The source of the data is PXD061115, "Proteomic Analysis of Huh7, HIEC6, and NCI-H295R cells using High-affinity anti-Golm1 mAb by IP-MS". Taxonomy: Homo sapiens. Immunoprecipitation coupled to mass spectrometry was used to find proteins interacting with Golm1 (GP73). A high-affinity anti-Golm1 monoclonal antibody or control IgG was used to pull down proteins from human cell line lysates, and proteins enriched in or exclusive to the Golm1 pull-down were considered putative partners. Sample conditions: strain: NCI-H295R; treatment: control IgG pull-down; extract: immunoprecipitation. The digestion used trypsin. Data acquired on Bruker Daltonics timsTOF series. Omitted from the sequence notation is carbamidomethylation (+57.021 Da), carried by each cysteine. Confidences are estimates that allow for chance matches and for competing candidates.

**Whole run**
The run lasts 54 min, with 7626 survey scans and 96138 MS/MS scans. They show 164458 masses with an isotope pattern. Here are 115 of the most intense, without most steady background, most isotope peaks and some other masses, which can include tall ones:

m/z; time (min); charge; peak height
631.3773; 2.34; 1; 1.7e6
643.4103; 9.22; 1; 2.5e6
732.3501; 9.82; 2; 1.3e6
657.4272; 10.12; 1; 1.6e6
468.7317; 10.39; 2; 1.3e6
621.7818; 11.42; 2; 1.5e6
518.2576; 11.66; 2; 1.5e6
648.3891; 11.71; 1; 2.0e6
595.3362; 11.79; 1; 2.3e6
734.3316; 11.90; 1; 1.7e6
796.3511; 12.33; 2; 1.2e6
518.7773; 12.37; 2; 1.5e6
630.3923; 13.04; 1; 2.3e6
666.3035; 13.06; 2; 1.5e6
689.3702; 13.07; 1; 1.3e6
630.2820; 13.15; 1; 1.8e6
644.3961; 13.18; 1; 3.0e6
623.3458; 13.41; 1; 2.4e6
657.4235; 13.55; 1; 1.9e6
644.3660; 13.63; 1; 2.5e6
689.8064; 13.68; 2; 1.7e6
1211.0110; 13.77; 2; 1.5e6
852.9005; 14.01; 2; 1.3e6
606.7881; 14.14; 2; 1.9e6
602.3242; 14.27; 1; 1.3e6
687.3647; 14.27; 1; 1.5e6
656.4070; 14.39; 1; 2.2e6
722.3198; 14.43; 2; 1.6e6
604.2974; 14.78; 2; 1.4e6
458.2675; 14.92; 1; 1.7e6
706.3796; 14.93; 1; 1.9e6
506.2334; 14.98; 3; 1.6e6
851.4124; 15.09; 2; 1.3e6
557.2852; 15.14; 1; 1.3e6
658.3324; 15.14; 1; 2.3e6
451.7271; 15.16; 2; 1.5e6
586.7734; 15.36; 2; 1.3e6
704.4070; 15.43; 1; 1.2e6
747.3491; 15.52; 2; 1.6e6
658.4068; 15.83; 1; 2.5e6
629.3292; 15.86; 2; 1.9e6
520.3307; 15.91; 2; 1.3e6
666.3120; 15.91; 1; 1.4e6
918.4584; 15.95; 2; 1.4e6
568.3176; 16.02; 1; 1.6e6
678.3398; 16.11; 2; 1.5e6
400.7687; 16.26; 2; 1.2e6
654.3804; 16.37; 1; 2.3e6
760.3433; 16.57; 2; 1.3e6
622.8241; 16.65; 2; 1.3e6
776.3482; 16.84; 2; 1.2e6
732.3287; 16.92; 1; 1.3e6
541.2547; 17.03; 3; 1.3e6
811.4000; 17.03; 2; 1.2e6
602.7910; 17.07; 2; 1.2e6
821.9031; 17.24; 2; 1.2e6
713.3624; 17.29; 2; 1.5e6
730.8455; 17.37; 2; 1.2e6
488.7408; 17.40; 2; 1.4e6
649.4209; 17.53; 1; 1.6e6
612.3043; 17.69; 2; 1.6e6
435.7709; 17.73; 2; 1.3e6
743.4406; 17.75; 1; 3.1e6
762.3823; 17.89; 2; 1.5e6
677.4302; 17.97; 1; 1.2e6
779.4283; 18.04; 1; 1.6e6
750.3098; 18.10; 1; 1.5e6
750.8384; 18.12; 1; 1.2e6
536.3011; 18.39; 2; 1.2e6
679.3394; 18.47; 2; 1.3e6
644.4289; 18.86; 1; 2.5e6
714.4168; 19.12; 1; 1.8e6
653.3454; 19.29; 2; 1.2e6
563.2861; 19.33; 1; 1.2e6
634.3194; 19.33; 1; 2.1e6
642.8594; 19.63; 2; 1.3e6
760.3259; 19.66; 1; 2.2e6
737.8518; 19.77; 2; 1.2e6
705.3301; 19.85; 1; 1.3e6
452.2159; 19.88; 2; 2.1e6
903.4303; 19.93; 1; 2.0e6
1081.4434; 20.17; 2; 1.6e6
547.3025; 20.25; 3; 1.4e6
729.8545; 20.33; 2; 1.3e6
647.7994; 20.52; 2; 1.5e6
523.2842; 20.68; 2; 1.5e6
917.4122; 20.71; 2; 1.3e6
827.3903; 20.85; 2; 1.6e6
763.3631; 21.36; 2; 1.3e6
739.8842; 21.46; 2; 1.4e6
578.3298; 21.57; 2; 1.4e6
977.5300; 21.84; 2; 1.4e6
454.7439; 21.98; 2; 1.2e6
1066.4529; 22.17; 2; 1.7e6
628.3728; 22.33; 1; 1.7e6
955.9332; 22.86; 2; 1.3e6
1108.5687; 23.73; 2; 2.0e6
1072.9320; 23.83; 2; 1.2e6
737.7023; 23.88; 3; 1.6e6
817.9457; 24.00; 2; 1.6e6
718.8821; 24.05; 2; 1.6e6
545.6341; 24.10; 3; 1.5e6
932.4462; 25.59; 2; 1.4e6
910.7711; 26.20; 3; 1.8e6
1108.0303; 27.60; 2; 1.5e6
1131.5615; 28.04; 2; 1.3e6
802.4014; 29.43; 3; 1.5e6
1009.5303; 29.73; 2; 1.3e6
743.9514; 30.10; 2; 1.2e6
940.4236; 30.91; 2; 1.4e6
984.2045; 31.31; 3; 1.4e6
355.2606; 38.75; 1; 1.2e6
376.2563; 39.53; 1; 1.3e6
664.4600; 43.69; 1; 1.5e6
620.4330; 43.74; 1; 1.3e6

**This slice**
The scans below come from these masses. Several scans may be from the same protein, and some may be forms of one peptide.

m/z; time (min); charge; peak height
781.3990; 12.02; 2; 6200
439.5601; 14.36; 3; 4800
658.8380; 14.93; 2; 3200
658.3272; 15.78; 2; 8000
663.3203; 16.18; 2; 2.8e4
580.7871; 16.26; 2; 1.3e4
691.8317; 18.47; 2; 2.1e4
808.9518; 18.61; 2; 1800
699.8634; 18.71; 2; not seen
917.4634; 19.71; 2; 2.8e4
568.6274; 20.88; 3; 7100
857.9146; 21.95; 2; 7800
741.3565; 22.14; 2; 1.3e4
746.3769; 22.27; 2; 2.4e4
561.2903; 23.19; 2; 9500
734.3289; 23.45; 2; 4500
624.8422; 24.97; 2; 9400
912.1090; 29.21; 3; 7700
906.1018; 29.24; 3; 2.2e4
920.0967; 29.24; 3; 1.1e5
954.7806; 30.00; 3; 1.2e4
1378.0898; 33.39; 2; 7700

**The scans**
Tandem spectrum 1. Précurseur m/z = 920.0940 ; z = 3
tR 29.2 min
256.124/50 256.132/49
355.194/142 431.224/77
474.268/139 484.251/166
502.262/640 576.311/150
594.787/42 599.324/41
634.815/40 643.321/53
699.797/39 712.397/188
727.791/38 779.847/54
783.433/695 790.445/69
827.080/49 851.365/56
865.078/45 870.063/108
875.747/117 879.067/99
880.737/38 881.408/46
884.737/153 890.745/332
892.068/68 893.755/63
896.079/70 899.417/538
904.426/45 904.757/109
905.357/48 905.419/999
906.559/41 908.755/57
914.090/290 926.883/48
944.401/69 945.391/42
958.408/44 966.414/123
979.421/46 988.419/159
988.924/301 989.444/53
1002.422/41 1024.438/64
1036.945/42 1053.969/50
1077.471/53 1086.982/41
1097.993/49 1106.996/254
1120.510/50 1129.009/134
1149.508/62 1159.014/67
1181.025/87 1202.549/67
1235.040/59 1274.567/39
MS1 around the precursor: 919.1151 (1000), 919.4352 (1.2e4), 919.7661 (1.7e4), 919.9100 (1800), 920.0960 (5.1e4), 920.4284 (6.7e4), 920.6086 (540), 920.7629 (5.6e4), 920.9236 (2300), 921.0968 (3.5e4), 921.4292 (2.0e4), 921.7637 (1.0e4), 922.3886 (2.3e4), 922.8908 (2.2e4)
Annotated peaks: no ion series assigned
Hits: none found

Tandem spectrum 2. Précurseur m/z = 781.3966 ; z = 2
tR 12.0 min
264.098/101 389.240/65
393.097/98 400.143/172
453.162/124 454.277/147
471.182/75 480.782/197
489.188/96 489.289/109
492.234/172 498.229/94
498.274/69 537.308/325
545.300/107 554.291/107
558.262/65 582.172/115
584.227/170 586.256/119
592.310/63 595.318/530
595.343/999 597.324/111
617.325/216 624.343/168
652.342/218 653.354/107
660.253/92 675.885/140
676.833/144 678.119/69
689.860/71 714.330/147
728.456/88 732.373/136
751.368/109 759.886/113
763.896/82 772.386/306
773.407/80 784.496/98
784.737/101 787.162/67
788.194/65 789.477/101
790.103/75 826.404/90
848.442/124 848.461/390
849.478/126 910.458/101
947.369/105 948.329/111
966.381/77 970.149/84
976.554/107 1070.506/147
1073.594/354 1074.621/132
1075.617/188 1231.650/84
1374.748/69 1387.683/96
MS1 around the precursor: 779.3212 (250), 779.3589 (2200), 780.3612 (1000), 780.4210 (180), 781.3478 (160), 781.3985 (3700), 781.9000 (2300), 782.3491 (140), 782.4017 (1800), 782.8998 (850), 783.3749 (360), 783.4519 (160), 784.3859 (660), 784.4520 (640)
Annotated peaks:
| m/z | ion |
|---|---|
| 471.182 | b_5-H2O |
| 489.188 | b_5 |
| 498.274 | y_4 |
| 537.308 | y_10++ |
| 586.256 | b_6 |
| 595.318 | y_5 |
| 624.343 | y_12++ |
| 652.342 | y_6 |
| 714.330 | b_7 |
| 772.386 | prec-H2O++ |
| 848.461 | y_8 |
| 910.458 | b_9 |
| 976.554 | y_9 |
| 1073.594 | y_10 |
| 1387.683 | b_14 |
Hits: {"ANESSPKPVGPPPER": 0.99}

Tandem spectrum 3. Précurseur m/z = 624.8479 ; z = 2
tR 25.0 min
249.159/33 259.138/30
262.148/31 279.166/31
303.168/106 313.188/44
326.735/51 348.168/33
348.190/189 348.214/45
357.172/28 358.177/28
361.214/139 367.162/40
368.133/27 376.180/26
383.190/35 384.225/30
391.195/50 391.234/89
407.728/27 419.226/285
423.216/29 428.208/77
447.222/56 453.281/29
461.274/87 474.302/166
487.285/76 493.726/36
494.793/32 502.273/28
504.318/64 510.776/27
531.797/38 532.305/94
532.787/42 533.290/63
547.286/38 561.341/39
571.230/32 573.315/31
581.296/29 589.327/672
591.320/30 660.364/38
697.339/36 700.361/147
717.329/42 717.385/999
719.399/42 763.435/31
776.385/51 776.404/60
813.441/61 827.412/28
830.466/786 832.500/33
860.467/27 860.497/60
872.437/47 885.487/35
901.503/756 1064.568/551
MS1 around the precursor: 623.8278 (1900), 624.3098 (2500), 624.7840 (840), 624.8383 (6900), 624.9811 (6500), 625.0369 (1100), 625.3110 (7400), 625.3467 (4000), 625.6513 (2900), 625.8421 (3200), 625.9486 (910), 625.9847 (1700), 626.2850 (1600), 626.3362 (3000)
Annotated peaks:
| m/z | ion |
|---|---|
| 262.148 | y_2 |
| 348.190 | b_3 |
| 357.172 | int. LQD |
| 361.214 | y_3 |
| 391.234 | a_4 |
| 419.226 | b_4 |
| 428.208 | int. ALQD |
| 461.274 | int. LYAL |
| 474.302 | y_4 |
| 504.318 | a_5 |
| 532.305 | b_5 |
| 532.787 | y_9++ |
| 589.327 | y_5 |
| 660.364 | b_6 |
| 700.361 | y_6-NH3 |
| 717.385 | y_6 |
| 813.441 | y_7-NH3 |
| 830.466 | y_7 |
| 901.503 | y_8 |
| 1064.568 | y_9 |
Hits: {"ALYALQDIVSR": 0.99}

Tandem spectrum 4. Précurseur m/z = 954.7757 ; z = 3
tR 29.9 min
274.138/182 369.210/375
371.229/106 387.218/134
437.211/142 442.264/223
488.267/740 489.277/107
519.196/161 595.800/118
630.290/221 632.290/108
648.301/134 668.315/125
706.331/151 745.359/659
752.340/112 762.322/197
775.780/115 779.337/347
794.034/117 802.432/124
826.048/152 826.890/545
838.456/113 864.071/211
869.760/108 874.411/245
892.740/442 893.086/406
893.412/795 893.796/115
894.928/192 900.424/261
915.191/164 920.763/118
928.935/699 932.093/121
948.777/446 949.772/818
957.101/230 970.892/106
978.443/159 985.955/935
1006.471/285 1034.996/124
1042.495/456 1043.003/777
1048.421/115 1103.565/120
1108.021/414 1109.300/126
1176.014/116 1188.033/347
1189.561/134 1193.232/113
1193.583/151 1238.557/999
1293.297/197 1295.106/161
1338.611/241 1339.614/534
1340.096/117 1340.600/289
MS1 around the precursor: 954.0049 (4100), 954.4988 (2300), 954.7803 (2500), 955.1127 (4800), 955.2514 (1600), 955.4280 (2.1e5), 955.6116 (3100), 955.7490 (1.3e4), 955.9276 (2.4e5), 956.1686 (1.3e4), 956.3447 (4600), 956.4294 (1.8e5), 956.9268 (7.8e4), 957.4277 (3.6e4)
Annotated peaks:
| m/z | ion |
|---|---|
| 274.138 | b_3 |
| 369.210 | b_4-H2O |
| 387.218 | b_4 |
| 437.211 | y_7-H2O++ |
| 488.267 | b_5 |
| 595.800 | y_10++ |
| 630.290 | b_6-H2O |
| 648.301 | b_6 |
| 745.359 | y_13++ |
| 779.337 | b_7 |
| 826.890 | y_14++ |
| 874.411 | b_8-H2O |
| 892.740 | y_23+++ |
| 900.424 | y_15++ |
| 928.935 | y_16++ |
| 948.777 | prec-H2O+++ |
| 985.955 | y_17++ |
| 1006.471 | b_9 |
| 1042.495 | y_18++ |
| 1043.003 | y_18++ isotope |
| 1108.021 | y_19++ |
| 1188.033 | y_20++ |
| 1238.557 | y_21++ |
| 1295.106 | y_22++ |
| 1338.611 | y_23++ |
Hits: {"SVSLTCMINGFYPSDISVEWEKN[+0.9840]GK": 0.85}

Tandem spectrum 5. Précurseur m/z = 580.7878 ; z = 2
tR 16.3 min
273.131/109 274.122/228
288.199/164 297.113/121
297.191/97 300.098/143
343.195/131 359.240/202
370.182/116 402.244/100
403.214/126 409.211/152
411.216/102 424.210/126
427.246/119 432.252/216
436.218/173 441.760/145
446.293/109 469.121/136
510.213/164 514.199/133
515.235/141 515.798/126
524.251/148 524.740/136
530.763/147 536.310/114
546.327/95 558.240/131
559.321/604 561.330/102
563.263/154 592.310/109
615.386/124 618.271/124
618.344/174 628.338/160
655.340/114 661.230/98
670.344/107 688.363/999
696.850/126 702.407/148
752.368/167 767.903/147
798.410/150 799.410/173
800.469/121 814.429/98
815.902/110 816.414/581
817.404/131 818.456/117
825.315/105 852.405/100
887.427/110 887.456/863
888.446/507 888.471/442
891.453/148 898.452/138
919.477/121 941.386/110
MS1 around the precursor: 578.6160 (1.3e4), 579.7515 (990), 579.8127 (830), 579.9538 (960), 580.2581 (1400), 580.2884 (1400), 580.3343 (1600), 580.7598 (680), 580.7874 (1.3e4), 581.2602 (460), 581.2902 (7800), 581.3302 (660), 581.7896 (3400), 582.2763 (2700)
Annotated peaks:
| m/z | ion |
|---|---|
| 274.122 | b_2 |
| 288.199 | y_2 |
| 359.240 | y_3 |
| 515.235 | y_9-H2O++ |
| 524.251 | y_9++ |
| 559.321 | y_5 |
| 670.344 | y_6-H2O |
| 688.363 | y_6 |
| 798.410 | y_7-H2O |
| 816.414 | y_7 |
| 887.456 | y_8 |
Hits: {"LCAQEAEALR": 0.99}

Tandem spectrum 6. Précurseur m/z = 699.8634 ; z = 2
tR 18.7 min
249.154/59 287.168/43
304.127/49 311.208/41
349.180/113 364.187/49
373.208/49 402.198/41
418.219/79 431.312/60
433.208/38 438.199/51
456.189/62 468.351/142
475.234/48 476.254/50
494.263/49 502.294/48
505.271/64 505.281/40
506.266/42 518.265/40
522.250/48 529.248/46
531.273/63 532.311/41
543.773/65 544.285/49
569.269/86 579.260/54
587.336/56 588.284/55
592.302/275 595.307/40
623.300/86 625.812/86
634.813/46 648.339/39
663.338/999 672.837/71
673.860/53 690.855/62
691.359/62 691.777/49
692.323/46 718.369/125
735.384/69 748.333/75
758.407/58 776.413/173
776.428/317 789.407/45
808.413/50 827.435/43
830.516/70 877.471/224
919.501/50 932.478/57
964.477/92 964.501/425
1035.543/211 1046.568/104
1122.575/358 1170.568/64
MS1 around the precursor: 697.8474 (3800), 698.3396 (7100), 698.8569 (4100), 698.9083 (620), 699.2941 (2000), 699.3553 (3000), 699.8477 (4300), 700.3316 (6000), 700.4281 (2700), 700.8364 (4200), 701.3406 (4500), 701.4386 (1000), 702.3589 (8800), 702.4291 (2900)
Annotated peaks:
| m/z | ion |
|---|---|
| 349.180 | y_3 |
| 364.187 | b_3 |
| 373.208 | int. ASTL |
| 505.271 | y_5 |
| 518.265 | y_11++ |
| 522.250 | b_5 |
| 592.302 | y_6 |
| 595.307 | a_6 |
| 623.300 | b_6 |
| 634.813 | y_13-NH3++ |
| 663.338 | y_7 |
| 690.855 | prec-H2O++ |
| 691.359 | prec-NH3++ |
| 718.369 | b_7-H2O |
| 758.407 | y_8-H2O |
| 776.428 | y_8 |
| 789.407 | b_8-H2O |
| 877.471 | y_9 |
| 964.501 | y_10 |
| 1035.543 | y_11 |
| 1122.575 | y_12 |
Hits: {"IYSASTLASGVSSR": 0.99}

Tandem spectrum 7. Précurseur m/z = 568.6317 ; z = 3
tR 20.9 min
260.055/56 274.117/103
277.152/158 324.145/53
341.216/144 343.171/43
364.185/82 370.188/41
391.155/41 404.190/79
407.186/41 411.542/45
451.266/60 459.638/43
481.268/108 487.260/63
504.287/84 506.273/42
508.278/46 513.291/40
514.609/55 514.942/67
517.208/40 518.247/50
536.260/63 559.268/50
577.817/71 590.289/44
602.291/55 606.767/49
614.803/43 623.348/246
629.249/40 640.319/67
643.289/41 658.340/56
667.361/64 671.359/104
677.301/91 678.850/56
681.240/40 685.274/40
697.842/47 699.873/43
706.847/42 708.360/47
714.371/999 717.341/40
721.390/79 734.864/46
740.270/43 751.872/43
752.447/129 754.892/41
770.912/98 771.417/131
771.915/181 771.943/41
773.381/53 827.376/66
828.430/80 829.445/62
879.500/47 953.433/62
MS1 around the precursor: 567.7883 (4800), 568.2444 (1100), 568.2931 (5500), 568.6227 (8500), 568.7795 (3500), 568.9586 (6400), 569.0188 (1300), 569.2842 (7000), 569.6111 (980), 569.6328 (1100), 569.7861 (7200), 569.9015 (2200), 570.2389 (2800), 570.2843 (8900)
Annotated peaks:
| m/z | ion |
|---|---|
| 277.152 | b_2 |
| 341.216 | y_3 |
| 451.266 | y_4-H2O |
| 504.287 | y_9++ |
| 623.348 | y_6 |
| 678.850 | y_11++ |
| 714.371 | y_12++ |
| 770.912 | y_13++ |
| 771.417 | y_13++ isotope |
| 771.915 | y_13++ 2nd isotope |
| 879.500 | y_8 |
Hits: {"YLAWYQQKPGQPPK": 0.99}

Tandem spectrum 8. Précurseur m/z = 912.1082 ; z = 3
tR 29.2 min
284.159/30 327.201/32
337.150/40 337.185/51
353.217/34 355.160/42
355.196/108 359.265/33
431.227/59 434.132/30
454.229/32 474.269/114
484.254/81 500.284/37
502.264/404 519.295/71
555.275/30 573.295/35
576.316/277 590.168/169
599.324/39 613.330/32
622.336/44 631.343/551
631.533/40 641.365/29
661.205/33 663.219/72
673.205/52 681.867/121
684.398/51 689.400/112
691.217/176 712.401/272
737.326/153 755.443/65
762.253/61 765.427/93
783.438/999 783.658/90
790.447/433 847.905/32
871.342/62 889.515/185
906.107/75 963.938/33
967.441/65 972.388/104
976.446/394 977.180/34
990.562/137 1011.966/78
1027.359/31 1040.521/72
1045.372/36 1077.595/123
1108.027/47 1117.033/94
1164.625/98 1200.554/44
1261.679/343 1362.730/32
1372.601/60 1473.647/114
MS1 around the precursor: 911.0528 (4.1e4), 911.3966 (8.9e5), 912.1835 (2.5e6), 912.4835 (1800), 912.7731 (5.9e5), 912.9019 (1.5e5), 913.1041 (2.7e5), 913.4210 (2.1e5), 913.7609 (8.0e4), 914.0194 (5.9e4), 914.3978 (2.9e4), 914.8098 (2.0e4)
Annotated peaks:
| m/z | ion |
|---|---|
| 284.159 | int. PSV |
| 327.201 | a_4 |
| 337.185 | b_4-H2O |
| 355.196 | b_4 |
| 359.265 | y_3 |
| 431.227 | int. PSVF |
| 434.132 | int. CGDT |
| 474.269 | a_5 |
| 484.254 | b_5-H2O |
| 502.264 | b_5 |
| 519.295 | y_4 |
| 576.316 | y_5 |
| 590.168 | int. PCCGD |
| 622.336 | y_12-H2O++ |
| 631.343 | y_12++ |
| 641.365 | int. PSVFPL |
| 681.867 | y_13++ |
| 689.400 | y_6 |
| 691.217 | int. PCCGDT |
| 712.401 | b_7 |
| 755.443 | a_8 |
| 765.427 | b_8-H2O |
| 783.438 | b_8 |
| 790.447 | y_7 |
| 847.905 | y_16++ |
| 889.515 | y_8 |
| 906.107 | prec-H2O+++ |
| 967.441 | y_18-H2O++ |
| 976.446 | y_18++ |
| 990.562 | y_9 |
| 1011.966 | y_19++ |
| 1040.521 | b_10 |
| 1077.595 | y_10 |
| 1108.027 | y_21-H2O++ |
| 1117.033 | y_21++ |
| 1164.625 | y_11 |
| 1200.554 | b_11 |
| 1261.679 | y_12 |
| 1362.730 | y_13 |
| 1372.601 | b_13 |
| 1473.647 | b_14 |
Hits: {"APSVFPLAPCCGDTPSSTVTLGCLVK": 0.99}

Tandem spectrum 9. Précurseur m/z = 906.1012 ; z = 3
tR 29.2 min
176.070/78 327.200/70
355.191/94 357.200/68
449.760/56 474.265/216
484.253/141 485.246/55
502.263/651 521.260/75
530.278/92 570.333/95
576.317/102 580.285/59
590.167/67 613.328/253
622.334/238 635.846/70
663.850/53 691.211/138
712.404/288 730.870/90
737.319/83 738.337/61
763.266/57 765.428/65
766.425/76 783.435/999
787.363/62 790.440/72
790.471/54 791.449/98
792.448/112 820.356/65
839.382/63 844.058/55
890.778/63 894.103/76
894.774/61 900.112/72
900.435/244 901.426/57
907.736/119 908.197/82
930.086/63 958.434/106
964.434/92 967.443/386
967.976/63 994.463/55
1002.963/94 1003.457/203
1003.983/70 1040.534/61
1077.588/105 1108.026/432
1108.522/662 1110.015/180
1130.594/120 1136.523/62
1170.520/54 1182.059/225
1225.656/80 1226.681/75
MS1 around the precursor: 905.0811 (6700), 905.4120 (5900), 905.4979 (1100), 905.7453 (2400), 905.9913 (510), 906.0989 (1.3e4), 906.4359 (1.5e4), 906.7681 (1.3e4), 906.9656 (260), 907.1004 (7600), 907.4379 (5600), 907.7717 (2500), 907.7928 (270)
Annotated peaks:
| m/z | ion |
|---|---|
| 327.200 | a_4 |
| 355.191 | b_4 |
| 474.265 | a_5 |
| 484.253 | b_5-H2O |
| 502.263 | b_5 |
| 576.317 | y_5 |
| 590.167 | int. PCCGD |
| 613.328 | y_12-H2O++ |
| 622.334 | y_12++ |
| 663.850 | y_13-H2O++ |
| 691.211 | int. PCCGDT |
| 712.404 | b_7 |
| 765.428 | b_8-H2O |
| 783.435 | b_8 |
| 790.440 | y_7 |
| 900.112 | prec-H2O+++ |
| 900.435 | prec-NH3+++ |
| 958.434 | y_18-H2O++ |
| 967.443 | y_18++ |
| 994.463 | y_19-NH3++ |
| 1002.963 | y_19++ |
| 1003.457 | y_19++ isotope |
| 1040.534 | b_10 |
| 1077.588 | y_10 |
| 1108.026 | y_21++ |
| 1108.522 | y_21++ isotope |
| 1225.656 | y_12-H2O |
Hits: {"APSVFPLAPCCGDTPS[-18.0106]STVTLGCLVK": 0.35}

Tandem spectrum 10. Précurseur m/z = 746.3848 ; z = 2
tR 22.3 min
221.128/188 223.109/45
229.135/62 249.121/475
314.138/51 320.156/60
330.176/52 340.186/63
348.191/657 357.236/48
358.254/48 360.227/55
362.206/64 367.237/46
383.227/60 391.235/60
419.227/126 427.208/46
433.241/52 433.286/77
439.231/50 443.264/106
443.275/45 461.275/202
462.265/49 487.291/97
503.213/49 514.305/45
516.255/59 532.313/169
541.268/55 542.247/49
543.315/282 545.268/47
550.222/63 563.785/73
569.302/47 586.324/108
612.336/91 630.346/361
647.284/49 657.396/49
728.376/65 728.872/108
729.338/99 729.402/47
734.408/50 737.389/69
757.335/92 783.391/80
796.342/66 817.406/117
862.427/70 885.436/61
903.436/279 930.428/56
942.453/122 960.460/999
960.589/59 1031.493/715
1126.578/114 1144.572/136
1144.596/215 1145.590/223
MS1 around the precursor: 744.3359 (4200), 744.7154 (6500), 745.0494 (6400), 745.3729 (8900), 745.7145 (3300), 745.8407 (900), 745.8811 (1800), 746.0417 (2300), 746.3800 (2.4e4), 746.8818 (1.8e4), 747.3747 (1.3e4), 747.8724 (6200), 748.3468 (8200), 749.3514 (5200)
Annotated peaks:
| m/z | ion |
|---|---|
| 221.128 | a_2 |
| 249.121 | b_2 |
| 330.176 | b_3-H2O |
| 340.186 | int. PEL |
| 348.191 | b_3 |
| 360.227 | int. FVL |
| 443.264 | b_4-H2O |
| 461.275 | b_4 |
| 514.305 | b_5-H2O |
| 516.255 | y_11++ |
| 532.313 | b_5 |
| 543.315 | y_5 |
| 563.785 | y_12-H2O++ |
| 612.336 | y_6-H2O |
| 630.346 | y_6 |
| 729.402 | b_8-H2O |
| 737.389 | prec-H2O++ |
| 862.427 | b_9 |
| 885.436 | y_9-H2O |
| 903.436 | y_9 |
| 942.453 | y_10-H2O |
| 960.460 | y_10 |
| 1031.493 | y_11 |
| 1126.578 | y_12-H2O |
| 1144.596 | y_12 |
| 1145.590 | y_12 isotope |
Hits: {"TFVLAGSADSPELGK": 0.99}

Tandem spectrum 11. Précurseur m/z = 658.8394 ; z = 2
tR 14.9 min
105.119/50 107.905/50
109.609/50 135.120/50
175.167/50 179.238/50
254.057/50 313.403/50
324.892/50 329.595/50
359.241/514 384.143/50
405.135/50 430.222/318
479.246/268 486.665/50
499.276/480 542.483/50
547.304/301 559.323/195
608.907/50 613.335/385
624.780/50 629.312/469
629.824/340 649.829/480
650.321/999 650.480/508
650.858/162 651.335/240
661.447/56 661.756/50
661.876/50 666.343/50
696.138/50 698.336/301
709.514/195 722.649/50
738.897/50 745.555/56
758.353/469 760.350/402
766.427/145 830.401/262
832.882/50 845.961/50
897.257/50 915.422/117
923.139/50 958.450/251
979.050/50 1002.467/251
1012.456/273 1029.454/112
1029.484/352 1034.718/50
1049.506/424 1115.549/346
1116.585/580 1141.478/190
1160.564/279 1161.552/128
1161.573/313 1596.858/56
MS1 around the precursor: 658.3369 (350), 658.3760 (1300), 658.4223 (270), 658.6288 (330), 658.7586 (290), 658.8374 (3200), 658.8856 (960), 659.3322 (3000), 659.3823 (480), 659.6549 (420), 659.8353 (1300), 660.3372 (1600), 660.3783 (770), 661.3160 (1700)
Relative to scan 5, the neutral mass is about 156.10 Da heavier. The peaks in common include that scan's y_3 and y_5. Moved by the same mass: scan 5's b_2 to 430.222 (b_3 here).
Annotated peaks:
| m/z | ion |
|---|---|
| 359.241 | y_3 |
| 430.222 | b_3 |
| 559.323 | y_5 |
| 629.312 | b_5 |
| 649.829 | prec-H2O++ |
| 650.321 | prec-NH3++ |
| 758.353 | b_6 |
| 958.450 | b_8 |
| 1012.456 | b_9-NH3 |
| 1029.484 | b_9 |
| 1160.564 | y_10 |
| 1161.573 | y_10 isotope |
Hits: {"RLCAQEAEALR": 0.98}

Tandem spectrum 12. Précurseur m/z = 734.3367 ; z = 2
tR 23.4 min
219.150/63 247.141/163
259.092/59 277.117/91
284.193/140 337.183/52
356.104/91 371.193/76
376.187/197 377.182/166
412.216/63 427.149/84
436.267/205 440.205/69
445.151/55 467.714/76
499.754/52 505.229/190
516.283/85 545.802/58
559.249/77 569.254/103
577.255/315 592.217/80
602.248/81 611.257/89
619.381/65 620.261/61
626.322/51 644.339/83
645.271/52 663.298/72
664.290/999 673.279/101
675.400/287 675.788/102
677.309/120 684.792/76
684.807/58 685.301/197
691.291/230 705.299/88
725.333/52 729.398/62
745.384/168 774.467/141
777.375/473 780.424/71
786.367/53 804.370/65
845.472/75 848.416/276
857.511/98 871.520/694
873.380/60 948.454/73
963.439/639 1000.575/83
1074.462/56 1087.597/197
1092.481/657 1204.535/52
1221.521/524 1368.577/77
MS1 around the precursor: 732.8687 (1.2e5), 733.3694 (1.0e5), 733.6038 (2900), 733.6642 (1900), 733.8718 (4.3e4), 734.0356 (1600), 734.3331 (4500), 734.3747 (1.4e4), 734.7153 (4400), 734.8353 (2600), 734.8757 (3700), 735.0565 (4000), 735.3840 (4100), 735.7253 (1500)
Annotated peaks:
| m/z | ion |
|---|---|
| 219.150 | a_2 |
| 247.141 | b_2 |
| 259.092 | int. EE |
| 277.117 | int. FE |
| 376.187 | b_3 |
| 505.229 | b_4 |
| 559.249 | y_4-H2O |
| 577.255 | y_4 |
| 602.248 | b_5-H2O |
| 611.257 | y_10++ |
| 620.261 | b_5 |
| 663.298 | a_6 |
| 664.290 | y_5 |
| 673.279 | b_6-H2O |
| 675.788 | y_11-H2O++ |
| 684.807 | y_11++ |
| 691.291 | b_6 |
| 725.333 | prec-H2O++ |
| 777.375 | y_6 |
| 786.367 | b_7-H2O |
| 804.370 | b_7 |
| 848.416 | y_7 |
| 963.439 | y_8 |
| 1074.462 | y_9-H2O |
| 1092.481 | y_9 |
| 1221.521 | y_10 |
| 1368.577 | y_11 |
Hits: {"VFEEDALSWEDK": 0.99}

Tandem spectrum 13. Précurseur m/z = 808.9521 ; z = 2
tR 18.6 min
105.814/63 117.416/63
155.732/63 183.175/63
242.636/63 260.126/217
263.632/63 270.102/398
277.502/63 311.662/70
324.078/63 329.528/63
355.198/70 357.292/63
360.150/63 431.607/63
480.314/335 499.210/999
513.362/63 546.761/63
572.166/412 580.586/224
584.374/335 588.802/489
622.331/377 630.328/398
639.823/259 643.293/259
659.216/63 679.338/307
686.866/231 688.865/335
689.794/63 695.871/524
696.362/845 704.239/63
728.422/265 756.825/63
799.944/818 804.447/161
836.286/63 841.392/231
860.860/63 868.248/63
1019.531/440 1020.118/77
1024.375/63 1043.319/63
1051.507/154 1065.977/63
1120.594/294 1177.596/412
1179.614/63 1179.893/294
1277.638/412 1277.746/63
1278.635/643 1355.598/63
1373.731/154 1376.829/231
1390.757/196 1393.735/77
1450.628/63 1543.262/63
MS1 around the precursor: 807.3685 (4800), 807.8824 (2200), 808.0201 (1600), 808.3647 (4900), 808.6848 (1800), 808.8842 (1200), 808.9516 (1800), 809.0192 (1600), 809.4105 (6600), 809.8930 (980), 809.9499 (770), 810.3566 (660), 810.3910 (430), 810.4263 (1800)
Annotated peaks: no ion series assigned
Hits: not identified

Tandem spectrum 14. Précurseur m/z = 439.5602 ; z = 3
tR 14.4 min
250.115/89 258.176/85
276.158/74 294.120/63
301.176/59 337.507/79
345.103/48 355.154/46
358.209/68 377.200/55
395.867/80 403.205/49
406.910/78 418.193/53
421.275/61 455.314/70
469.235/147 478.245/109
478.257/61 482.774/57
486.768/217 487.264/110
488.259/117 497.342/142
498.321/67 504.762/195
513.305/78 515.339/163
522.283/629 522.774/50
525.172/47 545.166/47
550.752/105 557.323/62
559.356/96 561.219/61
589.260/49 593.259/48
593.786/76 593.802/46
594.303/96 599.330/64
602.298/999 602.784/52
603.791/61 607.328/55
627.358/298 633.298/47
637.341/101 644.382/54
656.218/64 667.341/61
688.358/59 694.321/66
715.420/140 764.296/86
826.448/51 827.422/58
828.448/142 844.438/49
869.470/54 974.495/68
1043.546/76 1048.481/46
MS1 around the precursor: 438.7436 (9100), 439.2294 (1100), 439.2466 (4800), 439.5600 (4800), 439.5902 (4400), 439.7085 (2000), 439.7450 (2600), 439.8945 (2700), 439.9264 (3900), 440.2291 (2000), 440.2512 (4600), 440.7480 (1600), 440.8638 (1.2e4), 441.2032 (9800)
Against scan 5, the neutral mass is about 156.10 Da heavier. Moved by the same mass, divided by the ion's charge: scan 5's y_3 to 515.339 (y_4 here), y_5 to 715.420 (y_6 here), y_8 to 1043.546 (y_9 here), y_9++ to 602.298 (y_10++ here).
Annotated peaks:
| m/z | ion |
|---|---|
| 258.176 | y_4++ |
| 358.209 | y_6++ |
| 478.257 | y_8-NH3++ |
| 486.768 | y_8++ |
| 498.321 | y_4-NH3 |
| 515.339 | y_4 |
| 522.283 | y_9++ |
| 593.786 | y_10-NH3++ |
| 602.298 | y_10++ |
| 627.358 | y_5-NH3 |
| 644.382 | y_5 |
| 715.420 | y_6 |
| 826.448 | y_7-H2O |
| 827.422 | y_7-NH3 |
| 1043.546 | y_9 |
Hits: {"LCAQEAEALRR": 0.99}

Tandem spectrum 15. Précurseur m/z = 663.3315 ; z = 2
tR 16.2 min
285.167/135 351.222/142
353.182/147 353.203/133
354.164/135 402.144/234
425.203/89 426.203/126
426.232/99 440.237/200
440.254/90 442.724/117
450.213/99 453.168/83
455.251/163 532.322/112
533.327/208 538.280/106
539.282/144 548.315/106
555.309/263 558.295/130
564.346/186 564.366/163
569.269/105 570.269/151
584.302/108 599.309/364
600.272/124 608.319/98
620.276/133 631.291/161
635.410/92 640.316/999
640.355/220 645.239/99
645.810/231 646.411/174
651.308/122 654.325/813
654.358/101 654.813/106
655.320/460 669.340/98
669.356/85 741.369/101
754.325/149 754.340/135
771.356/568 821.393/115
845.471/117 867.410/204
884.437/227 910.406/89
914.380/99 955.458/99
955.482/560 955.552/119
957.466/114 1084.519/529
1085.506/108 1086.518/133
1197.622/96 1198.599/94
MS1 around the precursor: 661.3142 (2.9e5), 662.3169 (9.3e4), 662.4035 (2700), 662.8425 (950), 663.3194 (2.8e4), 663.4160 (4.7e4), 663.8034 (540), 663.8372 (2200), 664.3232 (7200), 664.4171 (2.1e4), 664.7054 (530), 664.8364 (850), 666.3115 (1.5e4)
Annotated peaks:
| m/z | ion |
|---|---|
| 285.167 | y_2-H2O |
| 353.182 | b_3-H2O |
| 354.164 | b_3-NH3 |
| 425.203 | b_4-NH3 |
| 440.237 | y_3 |
| 442.724 | y_7++ |
| 538.280 | b_5-NH3 |
| 555.309 | b_5 |
| 569.269 | y_4 |
| 599.309 | y_10++ |
| 640.316 | y_5 |
| 654.325 | prec-H2O++ |
| 654.813 | prec-NH3++ |
| 669.340 | b_6-NH3 |
| 754.325 | y_6-NH3 |
| 771.356 | y_6 |
| 867.410 | y_7-NH3 |
| 884.437 | y_7 |
| 955.482 | y_8 |
| 1084.519 | y_9 |
| 1197.622 | y_10 |
Hits: {"QLEALMAEHQR": 0.99}

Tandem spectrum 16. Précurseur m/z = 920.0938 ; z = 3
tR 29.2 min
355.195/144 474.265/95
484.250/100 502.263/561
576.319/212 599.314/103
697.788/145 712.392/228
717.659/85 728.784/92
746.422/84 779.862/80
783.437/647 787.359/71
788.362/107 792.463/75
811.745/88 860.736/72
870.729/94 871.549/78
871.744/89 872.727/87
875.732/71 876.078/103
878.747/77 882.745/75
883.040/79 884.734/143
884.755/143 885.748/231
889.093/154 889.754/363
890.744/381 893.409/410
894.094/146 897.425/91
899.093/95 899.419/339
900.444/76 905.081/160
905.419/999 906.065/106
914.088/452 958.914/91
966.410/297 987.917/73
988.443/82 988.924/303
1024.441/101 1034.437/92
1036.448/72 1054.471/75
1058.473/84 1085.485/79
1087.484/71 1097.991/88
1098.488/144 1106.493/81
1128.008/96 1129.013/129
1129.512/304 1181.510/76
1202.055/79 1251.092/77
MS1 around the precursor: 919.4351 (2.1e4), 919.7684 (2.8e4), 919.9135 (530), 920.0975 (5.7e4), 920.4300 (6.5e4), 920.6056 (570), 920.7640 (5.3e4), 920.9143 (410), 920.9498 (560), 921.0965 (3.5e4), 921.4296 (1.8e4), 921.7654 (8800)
Annotated peaks:
| m/z | ion |
|---|---|
| 355.195 | b_4 |
| 474.265 | a_5 |
| 484.250 | b_5-H2O |
| 502.263 | b_5 |
| 576.319 | y_5 |
| 599.314 | b_6 |
| 712.392 | b_7 |
| 779.862 | y_15++ |
| 783.437 | b_8 |
| 914.088 | prec-H2O+++ |
| 988.443 | y_18++ |
| 1129.013 | y_21++ |
| 1129.512 | y_21++ isotope |
Hits: {"APSVFPLAPCCGDTPSSTVTLGCLVK and an aluminium ion in place of three protons (+23.958 Da), position not fixed by the fragments": 0.40}

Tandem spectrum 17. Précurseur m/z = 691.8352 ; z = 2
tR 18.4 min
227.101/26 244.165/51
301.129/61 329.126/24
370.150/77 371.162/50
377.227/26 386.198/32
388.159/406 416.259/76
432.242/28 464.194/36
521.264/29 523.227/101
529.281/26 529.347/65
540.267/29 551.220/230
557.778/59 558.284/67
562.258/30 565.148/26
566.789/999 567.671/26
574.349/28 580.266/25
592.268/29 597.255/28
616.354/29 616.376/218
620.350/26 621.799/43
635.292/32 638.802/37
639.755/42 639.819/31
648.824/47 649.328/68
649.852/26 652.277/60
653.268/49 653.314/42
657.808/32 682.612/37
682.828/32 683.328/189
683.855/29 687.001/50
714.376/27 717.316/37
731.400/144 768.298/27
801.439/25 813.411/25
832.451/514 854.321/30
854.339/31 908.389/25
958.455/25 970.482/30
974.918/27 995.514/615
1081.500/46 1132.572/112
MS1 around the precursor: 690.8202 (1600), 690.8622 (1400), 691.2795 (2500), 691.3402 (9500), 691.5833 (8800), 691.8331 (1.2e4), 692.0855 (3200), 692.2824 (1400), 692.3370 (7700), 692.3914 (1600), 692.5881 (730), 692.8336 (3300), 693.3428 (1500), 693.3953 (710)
Annotated peaks:
| m/z | ion |
|---|---|
| 301.129 | int. YH |
| 370.150 | b_3-H2O |
| 388.159 | b_3 |
| 416.259 | y_3 |
| 464.194 | int. YHY |
| 523.227 | a_4 |
| 529.347 | y_4 |
| 551.220 | b_4 |
| 557.778 | y_9-H2O++ |
| 558.284 | y_9-NH3++ |
| 566.789 | y_9++ |
| 616.376 | y_5 |
| 639.819 | y_10-NH3++ |
| 652.277 | b_5 |
| 682.828 | prec-H2O++ |
| 683.328 | prec-NH3++ |
| 714.376 | y_6-NH3 |
| 731.400 | y_6 |
| 832.451 | y_7 |
| 854.339 | b_7 |
| 995.514 | y_8 |
| 1132.572 | y_9 |
Hits: {"SYHYTDSLLQR": 0.99}

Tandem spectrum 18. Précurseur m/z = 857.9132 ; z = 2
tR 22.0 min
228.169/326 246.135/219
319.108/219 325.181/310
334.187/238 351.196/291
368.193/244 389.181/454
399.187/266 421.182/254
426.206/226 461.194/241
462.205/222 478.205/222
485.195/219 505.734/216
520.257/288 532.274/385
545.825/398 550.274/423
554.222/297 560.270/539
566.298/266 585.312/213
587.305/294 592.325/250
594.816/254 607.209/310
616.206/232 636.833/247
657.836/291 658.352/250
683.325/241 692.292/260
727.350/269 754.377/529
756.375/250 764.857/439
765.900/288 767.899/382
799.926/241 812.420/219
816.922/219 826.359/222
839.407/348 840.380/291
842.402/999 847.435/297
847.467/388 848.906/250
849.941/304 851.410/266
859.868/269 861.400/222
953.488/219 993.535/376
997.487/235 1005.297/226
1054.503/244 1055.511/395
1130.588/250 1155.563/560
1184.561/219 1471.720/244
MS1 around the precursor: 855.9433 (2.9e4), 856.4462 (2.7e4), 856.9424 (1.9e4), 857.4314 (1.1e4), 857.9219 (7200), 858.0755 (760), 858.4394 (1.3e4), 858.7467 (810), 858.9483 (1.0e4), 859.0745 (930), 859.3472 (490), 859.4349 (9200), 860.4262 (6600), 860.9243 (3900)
Annotated peaks:
| m/z | ion |
|---|---|
| 532.274 | a_5 |
| 560.270 | b_5 |
| 683.325 | y_13-H2O++ |
| 727.350 | y_14-NH3++ |
| 754.377 | y_6 |
| 848.906 | prec-H2O++ |
| 997.487 | y_9 |
| 1054.503 | y_10 |
| 1155.563 | y_11 |
Hits: {"MISEVTGGVSDTISYR": 0.90}

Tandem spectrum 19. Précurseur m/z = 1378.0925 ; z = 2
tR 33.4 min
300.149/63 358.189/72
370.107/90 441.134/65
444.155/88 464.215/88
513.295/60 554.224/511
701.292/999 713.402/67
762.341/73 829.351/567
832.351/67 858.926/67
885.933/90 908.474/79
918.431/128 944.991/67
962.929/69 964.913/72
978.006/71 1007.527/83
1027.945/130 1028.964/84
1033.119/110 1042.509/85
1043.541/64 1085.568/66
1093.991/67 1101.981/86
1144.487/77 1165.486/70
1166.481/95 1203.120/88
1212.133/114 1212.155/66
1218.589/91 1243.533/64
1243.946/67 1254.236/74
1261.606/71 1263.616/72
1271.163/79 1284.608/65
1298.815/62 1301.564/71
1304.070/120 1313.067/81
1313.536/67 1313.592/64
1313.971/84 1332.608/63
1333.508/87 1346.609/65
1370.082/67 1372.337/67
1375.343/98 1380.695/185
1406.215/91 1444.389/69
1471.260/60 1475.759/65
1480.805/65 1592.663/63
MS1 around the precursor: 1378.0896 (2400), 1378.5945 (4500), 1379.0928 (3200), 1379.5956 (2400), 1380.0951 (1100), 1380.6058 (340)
Annotated peaks: no ion series assigned
Hits: no reliable match

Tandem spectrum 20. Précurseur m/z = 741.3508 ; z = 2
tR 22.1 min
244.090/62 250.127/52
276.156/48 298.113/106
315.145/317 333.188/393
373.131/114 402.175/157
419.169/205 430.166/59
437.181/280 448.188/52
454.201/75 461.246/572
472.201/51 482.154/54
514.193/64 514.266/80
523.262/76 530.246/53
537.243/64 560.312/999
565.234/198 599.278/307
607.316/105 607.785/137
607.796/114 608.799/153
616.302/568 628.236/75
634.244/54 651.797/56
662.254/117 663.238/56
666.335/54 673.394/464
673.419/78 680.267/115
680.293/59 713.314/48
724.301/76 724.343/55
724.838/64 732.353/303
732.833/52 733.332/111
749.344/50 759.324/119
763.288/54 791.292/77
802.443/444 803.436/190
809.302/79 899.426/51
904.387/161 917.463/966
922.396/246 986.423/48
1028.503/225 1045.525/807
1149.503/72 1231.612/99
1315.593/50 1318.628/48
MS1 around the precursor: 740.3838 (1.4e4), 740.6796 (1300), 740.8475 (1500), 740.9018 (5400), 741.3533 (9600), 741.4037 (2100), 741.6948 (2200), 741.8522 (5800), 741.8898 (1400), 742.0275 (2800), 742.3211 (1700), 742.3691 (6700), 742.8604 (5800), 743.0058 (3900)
Annotated peaks:
| m/z | ion |
|---|---|
| 244.090 | int. QD |
| 315.145 | int. WQ |
| 333.188 | y_3 |
| 373.131 | int. QDE |
| 402.175 | int. SWQ |
| 419.169 | b_3-H2O |
| 437.181 | b_3 |
| 461.246 | y_4 |
| 514.266 | y_9-H2O++ |
| 523.262 | y_9++ |
| 537.243 | a_4 |
| 560.312 | y_5 |
| 565.234 | b_4 |
| 607.796 | y_10-NH3++ |
| 616.302 | y_10++ |
| 662.254 | b_5-H2O |
| 663.238 | b_5-NH3 |
| 673.394 | y_6 |
| 680.267 | b_5 |
| 732.353 | prec-H2O++ |
| 732.833 | prec-NH3++ |
| 791.292 | b_6-H2O |
| 802.443 | y_7 |
| 809.302 | b_6 |
| 904.387 | b_7-H2O |
| 917.463 | y_8 |
| 922.396 | b_7 |
| 1028.503 | y_9-NH3 |
| 1045.525 | y_9 |
| 1149.503 | b_9 |
| 1231.612 | y_10 |
| 1318.628 | y_11 |
Hits: {"YSWQDEIVQGTR": 0.99}

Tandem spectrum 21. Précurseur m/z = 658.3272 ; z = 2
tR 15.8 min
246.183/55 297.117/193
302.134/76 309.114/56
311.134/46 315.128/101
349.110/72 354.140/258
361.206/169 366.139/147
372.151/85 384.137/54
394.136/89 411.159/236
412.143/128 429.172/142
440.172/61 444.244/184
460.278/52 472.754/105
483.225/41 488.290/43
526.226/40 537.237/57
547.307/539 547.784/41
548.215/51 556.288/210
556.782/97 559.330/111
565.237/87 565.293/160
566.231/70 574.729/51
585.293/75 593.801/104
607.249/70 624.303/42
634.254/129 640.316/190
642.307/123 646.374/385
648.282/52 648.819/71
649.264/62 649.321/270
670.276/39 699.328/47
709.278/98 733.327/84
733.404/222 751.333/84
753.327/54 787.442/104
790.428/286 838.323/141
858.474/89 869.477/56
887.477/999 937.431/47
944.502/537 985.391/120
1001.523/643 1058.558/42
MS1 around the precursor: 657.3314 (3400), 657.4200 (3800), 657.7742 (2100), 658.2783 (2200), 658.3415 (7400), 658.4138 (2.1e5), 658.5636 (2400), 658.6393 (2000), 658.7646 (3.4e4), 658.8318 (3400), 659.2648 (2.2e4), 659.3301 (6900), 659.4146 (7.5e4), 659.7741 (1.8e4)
Annotated peaks:
| m/z | ion |
|---|---|
| 246.183 | y_2 |
| 297.117 | b_3-H2O |
| 302.134 | int. SVD |
| 315.128 | b_3 |
| 354.140 | b_4-H2O |
| 361.206 | y_3 |
| 372.151 | b_4 |
| 411.159 | b_5-H2O |
| 412.143 | b_5-NH3 |
| 429.172 | b_5 |
| 444.244 | y_9++ |
| 460.278 | y_4 |
| 472.754 | y_10++ |
| 526.226 | b_6 |
| 547.307 | y_5 |
| 556.288 | y_12-H2O++ |
| 556.782 | y_12-NH3++ |
| 565.237 | b_7-H2O |
| 565.293 | y_12++ |
| 585.293 | y_13-NH3++ |
| 593.801 | y_13++ |
| 646.374 | y_6 |
| 649.321 | prec-H2O++ |
| 670.276 | b_8 |
| 733.404 | y_7 |
| 751.333 | b_9-H2O |
| 790.428 | y_8 |
| 869.477 | y_9-H2O |
| 887.477 | y_9 |
| 937.431 | b_11-H2O |
| 944.502 | y_10 |
| 1001.523 | y_11 |
Hits: {"EGQGGPGSVSVDVK": 0.99}

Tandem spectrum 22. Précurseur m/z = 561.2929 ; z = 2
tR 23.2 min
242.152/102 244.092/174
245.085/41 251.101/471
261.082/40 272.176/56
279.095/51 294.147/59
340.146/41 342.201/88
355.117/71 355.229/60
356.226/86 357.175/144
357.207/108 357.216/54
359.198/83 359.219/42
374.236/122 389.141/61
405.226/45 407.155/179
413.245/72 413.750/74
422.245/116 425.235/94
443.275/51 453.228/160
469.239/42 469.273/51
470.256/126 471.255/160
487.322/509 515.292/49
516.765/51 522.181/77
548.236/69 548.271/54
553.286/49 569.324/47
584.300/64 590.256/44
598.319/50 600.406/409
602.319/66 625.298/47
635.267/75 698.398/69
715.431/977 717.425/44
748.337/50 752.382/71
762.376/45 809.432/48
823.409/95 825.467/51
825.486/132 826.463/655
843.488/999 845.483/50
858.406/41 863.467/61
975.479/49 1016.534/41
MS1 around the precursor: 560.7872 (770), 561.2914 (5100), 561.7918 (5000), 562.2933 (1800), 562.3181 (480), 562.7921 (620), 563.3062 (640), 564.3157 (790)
Annotated peaks:
| m/z | ion |
|---|---|
| 244.092 | int. QD |
| 251.101 | a_2 |
| 261.082 | b_2-H2O |
| 279.095 | b_2 |
| 342.201 | int. DLL |
| 356.226 | y_3-H2O |
| 357.175 | int. QDL |
| 357.216 | y_3-NH3 |
| 374.236 | y_3 |
| 389.141 | b_3-H2O |
| 407.155 | b_3 |
| 413.245 | y_7-H2O++ |
| 413.750 | y_7-H2O++ isotope |
| 422.245 | y_7++ |
| 470.256 | int. QDLL |
| 487.322 | y_4 |
| 522.181 | b_4 |
| 600.406 | y_5 |
| 635.267 | b_5 |
| 698.398 | y_6-NH3 |
| 715.431 | y_6 |
| 748.337 | b_6 |
| 825.486 | y_7-H2O |
| 826.463 | y_7-NH3 |
| 843.488 | y_7 |
| 858.406 | b_7-H2O |
| 975.479 | b_8 |
Hits: {"DYQDLLQVK": 0.99}

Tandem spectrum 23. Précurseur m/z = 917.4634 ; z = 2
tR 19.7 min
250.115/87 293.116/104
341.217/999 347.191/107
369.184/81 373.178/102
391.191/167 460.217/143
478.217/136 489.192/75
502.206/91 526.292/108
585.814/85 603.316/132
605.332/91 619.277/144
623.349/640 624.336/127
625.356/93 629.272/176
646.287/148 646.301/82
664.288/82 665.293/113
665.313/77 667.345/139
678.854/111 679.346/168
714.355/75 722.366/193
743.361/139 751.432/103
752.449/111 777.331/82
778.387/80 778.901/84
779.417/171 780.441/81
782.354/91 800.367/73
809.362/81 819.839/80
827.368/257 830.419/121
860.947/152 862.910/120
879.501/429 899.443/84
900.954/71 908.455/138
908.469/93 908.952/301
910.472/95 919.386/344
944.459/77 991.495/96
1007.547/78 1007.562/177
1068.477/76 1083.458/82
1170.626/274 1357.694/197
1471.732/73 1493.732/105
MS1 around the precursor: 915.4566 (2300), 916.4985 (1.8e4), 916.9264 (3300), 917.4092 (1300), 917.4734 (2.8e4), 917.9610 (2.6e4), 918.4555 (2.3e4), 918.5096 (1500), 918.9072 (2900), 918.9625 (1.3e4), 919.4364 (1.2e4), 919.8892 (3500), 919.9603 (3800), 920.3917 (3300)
Relative to scan 7, the neutral mass is about 130.04 Da heavier. Recurring here: scan 7's y_3, y_6 and y_8.
Annotated peaks:
| m/z | ion |
|---|---|
| 250.115 | a_2 |
| 341.217 | y_3 |
| 391.191 | b_3 |
| 526.292 | y_5 |
| 585.814 | y_10++ |
| 623.349 | y_6 |
| 646.301 | b_5-H2O |
| 722.366 | y_12++ |
| 751.432 | y_7 |
| 778.901 | y_13++ |
| 809.362 | b_6-H2O |
| 827.368 | b_6 |
| 879.501 | y_8 |
| 908.469 | prec-H2O++ |
| 908.952 | prec-NH3++ |
| 1007.562 | y_9 |
| 1170.626 | y_10 |
| 1493.732 | b_12 |
Hits: {"NYLAW[+15.9949]YQQKPGQPPK": 0.55}

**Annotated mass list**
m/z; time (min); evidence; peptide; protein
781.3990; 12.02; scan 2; ANESSPKPVGPPPER; AIF1L
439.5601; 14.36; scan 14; LCAQEAEALRR; SYNM
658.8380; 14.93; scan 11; RLCAQEAEALR; SYNM
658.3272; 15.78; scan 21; EGQGGPGSVSVDVK; SYNM
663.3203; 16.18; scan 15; QLEALMAEHQR; PCM1
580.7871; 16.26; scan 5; LCAQEAEALR; SYNM
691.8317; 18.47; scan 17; SYHYTDSLLQR; SYNM
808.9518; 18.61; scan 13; unknown; -
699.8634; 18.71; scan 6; IYSASTLASGVSSR; -
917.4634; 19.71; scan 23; NYLAW[+15.9949]YQQKPGQPPK (uncertain); IGKV4-1, if the peptide is right
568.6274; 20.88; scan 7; YLAWYQQKPGQPPK; IGKV4-1
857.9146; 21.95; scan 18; MISEVTGGVSDTISYR; AIF1L
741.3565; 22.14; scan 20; YSWQDEIVQGTR; SYNM
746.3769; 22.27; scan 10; TFVLAGSADSPELGK; SYNM
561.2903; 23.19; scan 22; DYQDLLQVK; SYNM
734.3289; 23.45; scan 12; VFEEDALSWEDK; DYNC1H1
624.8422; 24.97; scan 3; ALYALQDIVSR; PCM1
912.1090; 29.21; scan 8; APSVFPLAPCCGDTPSSTVTLGCLVK; -
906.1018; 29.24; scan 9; APSVFPLAPCCGDTPS[-18.0106]STVTLGCLVK (only a guess); -
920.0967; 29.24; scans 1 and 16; APSVFPLAPCCGDTPSSTVTLGCLVK plus an aluminium ion in place of three protons (+23.958 Da), site not determined (only a guess); -
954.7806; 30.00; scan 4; SVSLTCMINGFYPSDISVEWEKN[+0.9840]GK; -
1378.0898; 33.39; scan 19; unknown; -

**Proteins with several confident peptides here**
- Scans 2 and 18: 2 peptides of Allograft inflammatory factor 1-like (AIF1L, Q9BQI0). These scans cover residues 91-106 and 130-144 of its 150 residues.
- Scans 3 and 15: 2 peptides of Pericentriolar material 1 protein (PCM1, Q15154). These scans cover residues 842-852 and 1422-1432 of its 2024 residues.
- Scans 5, 10, 11, 14, 17, 20, 21 and 22: 8 peptides of Synemin (SYNM, O15061). These scans cover residues 228-239, 293-301, 341-351, 863-874, 974-987 and 1426-1440 of its 1565 residues.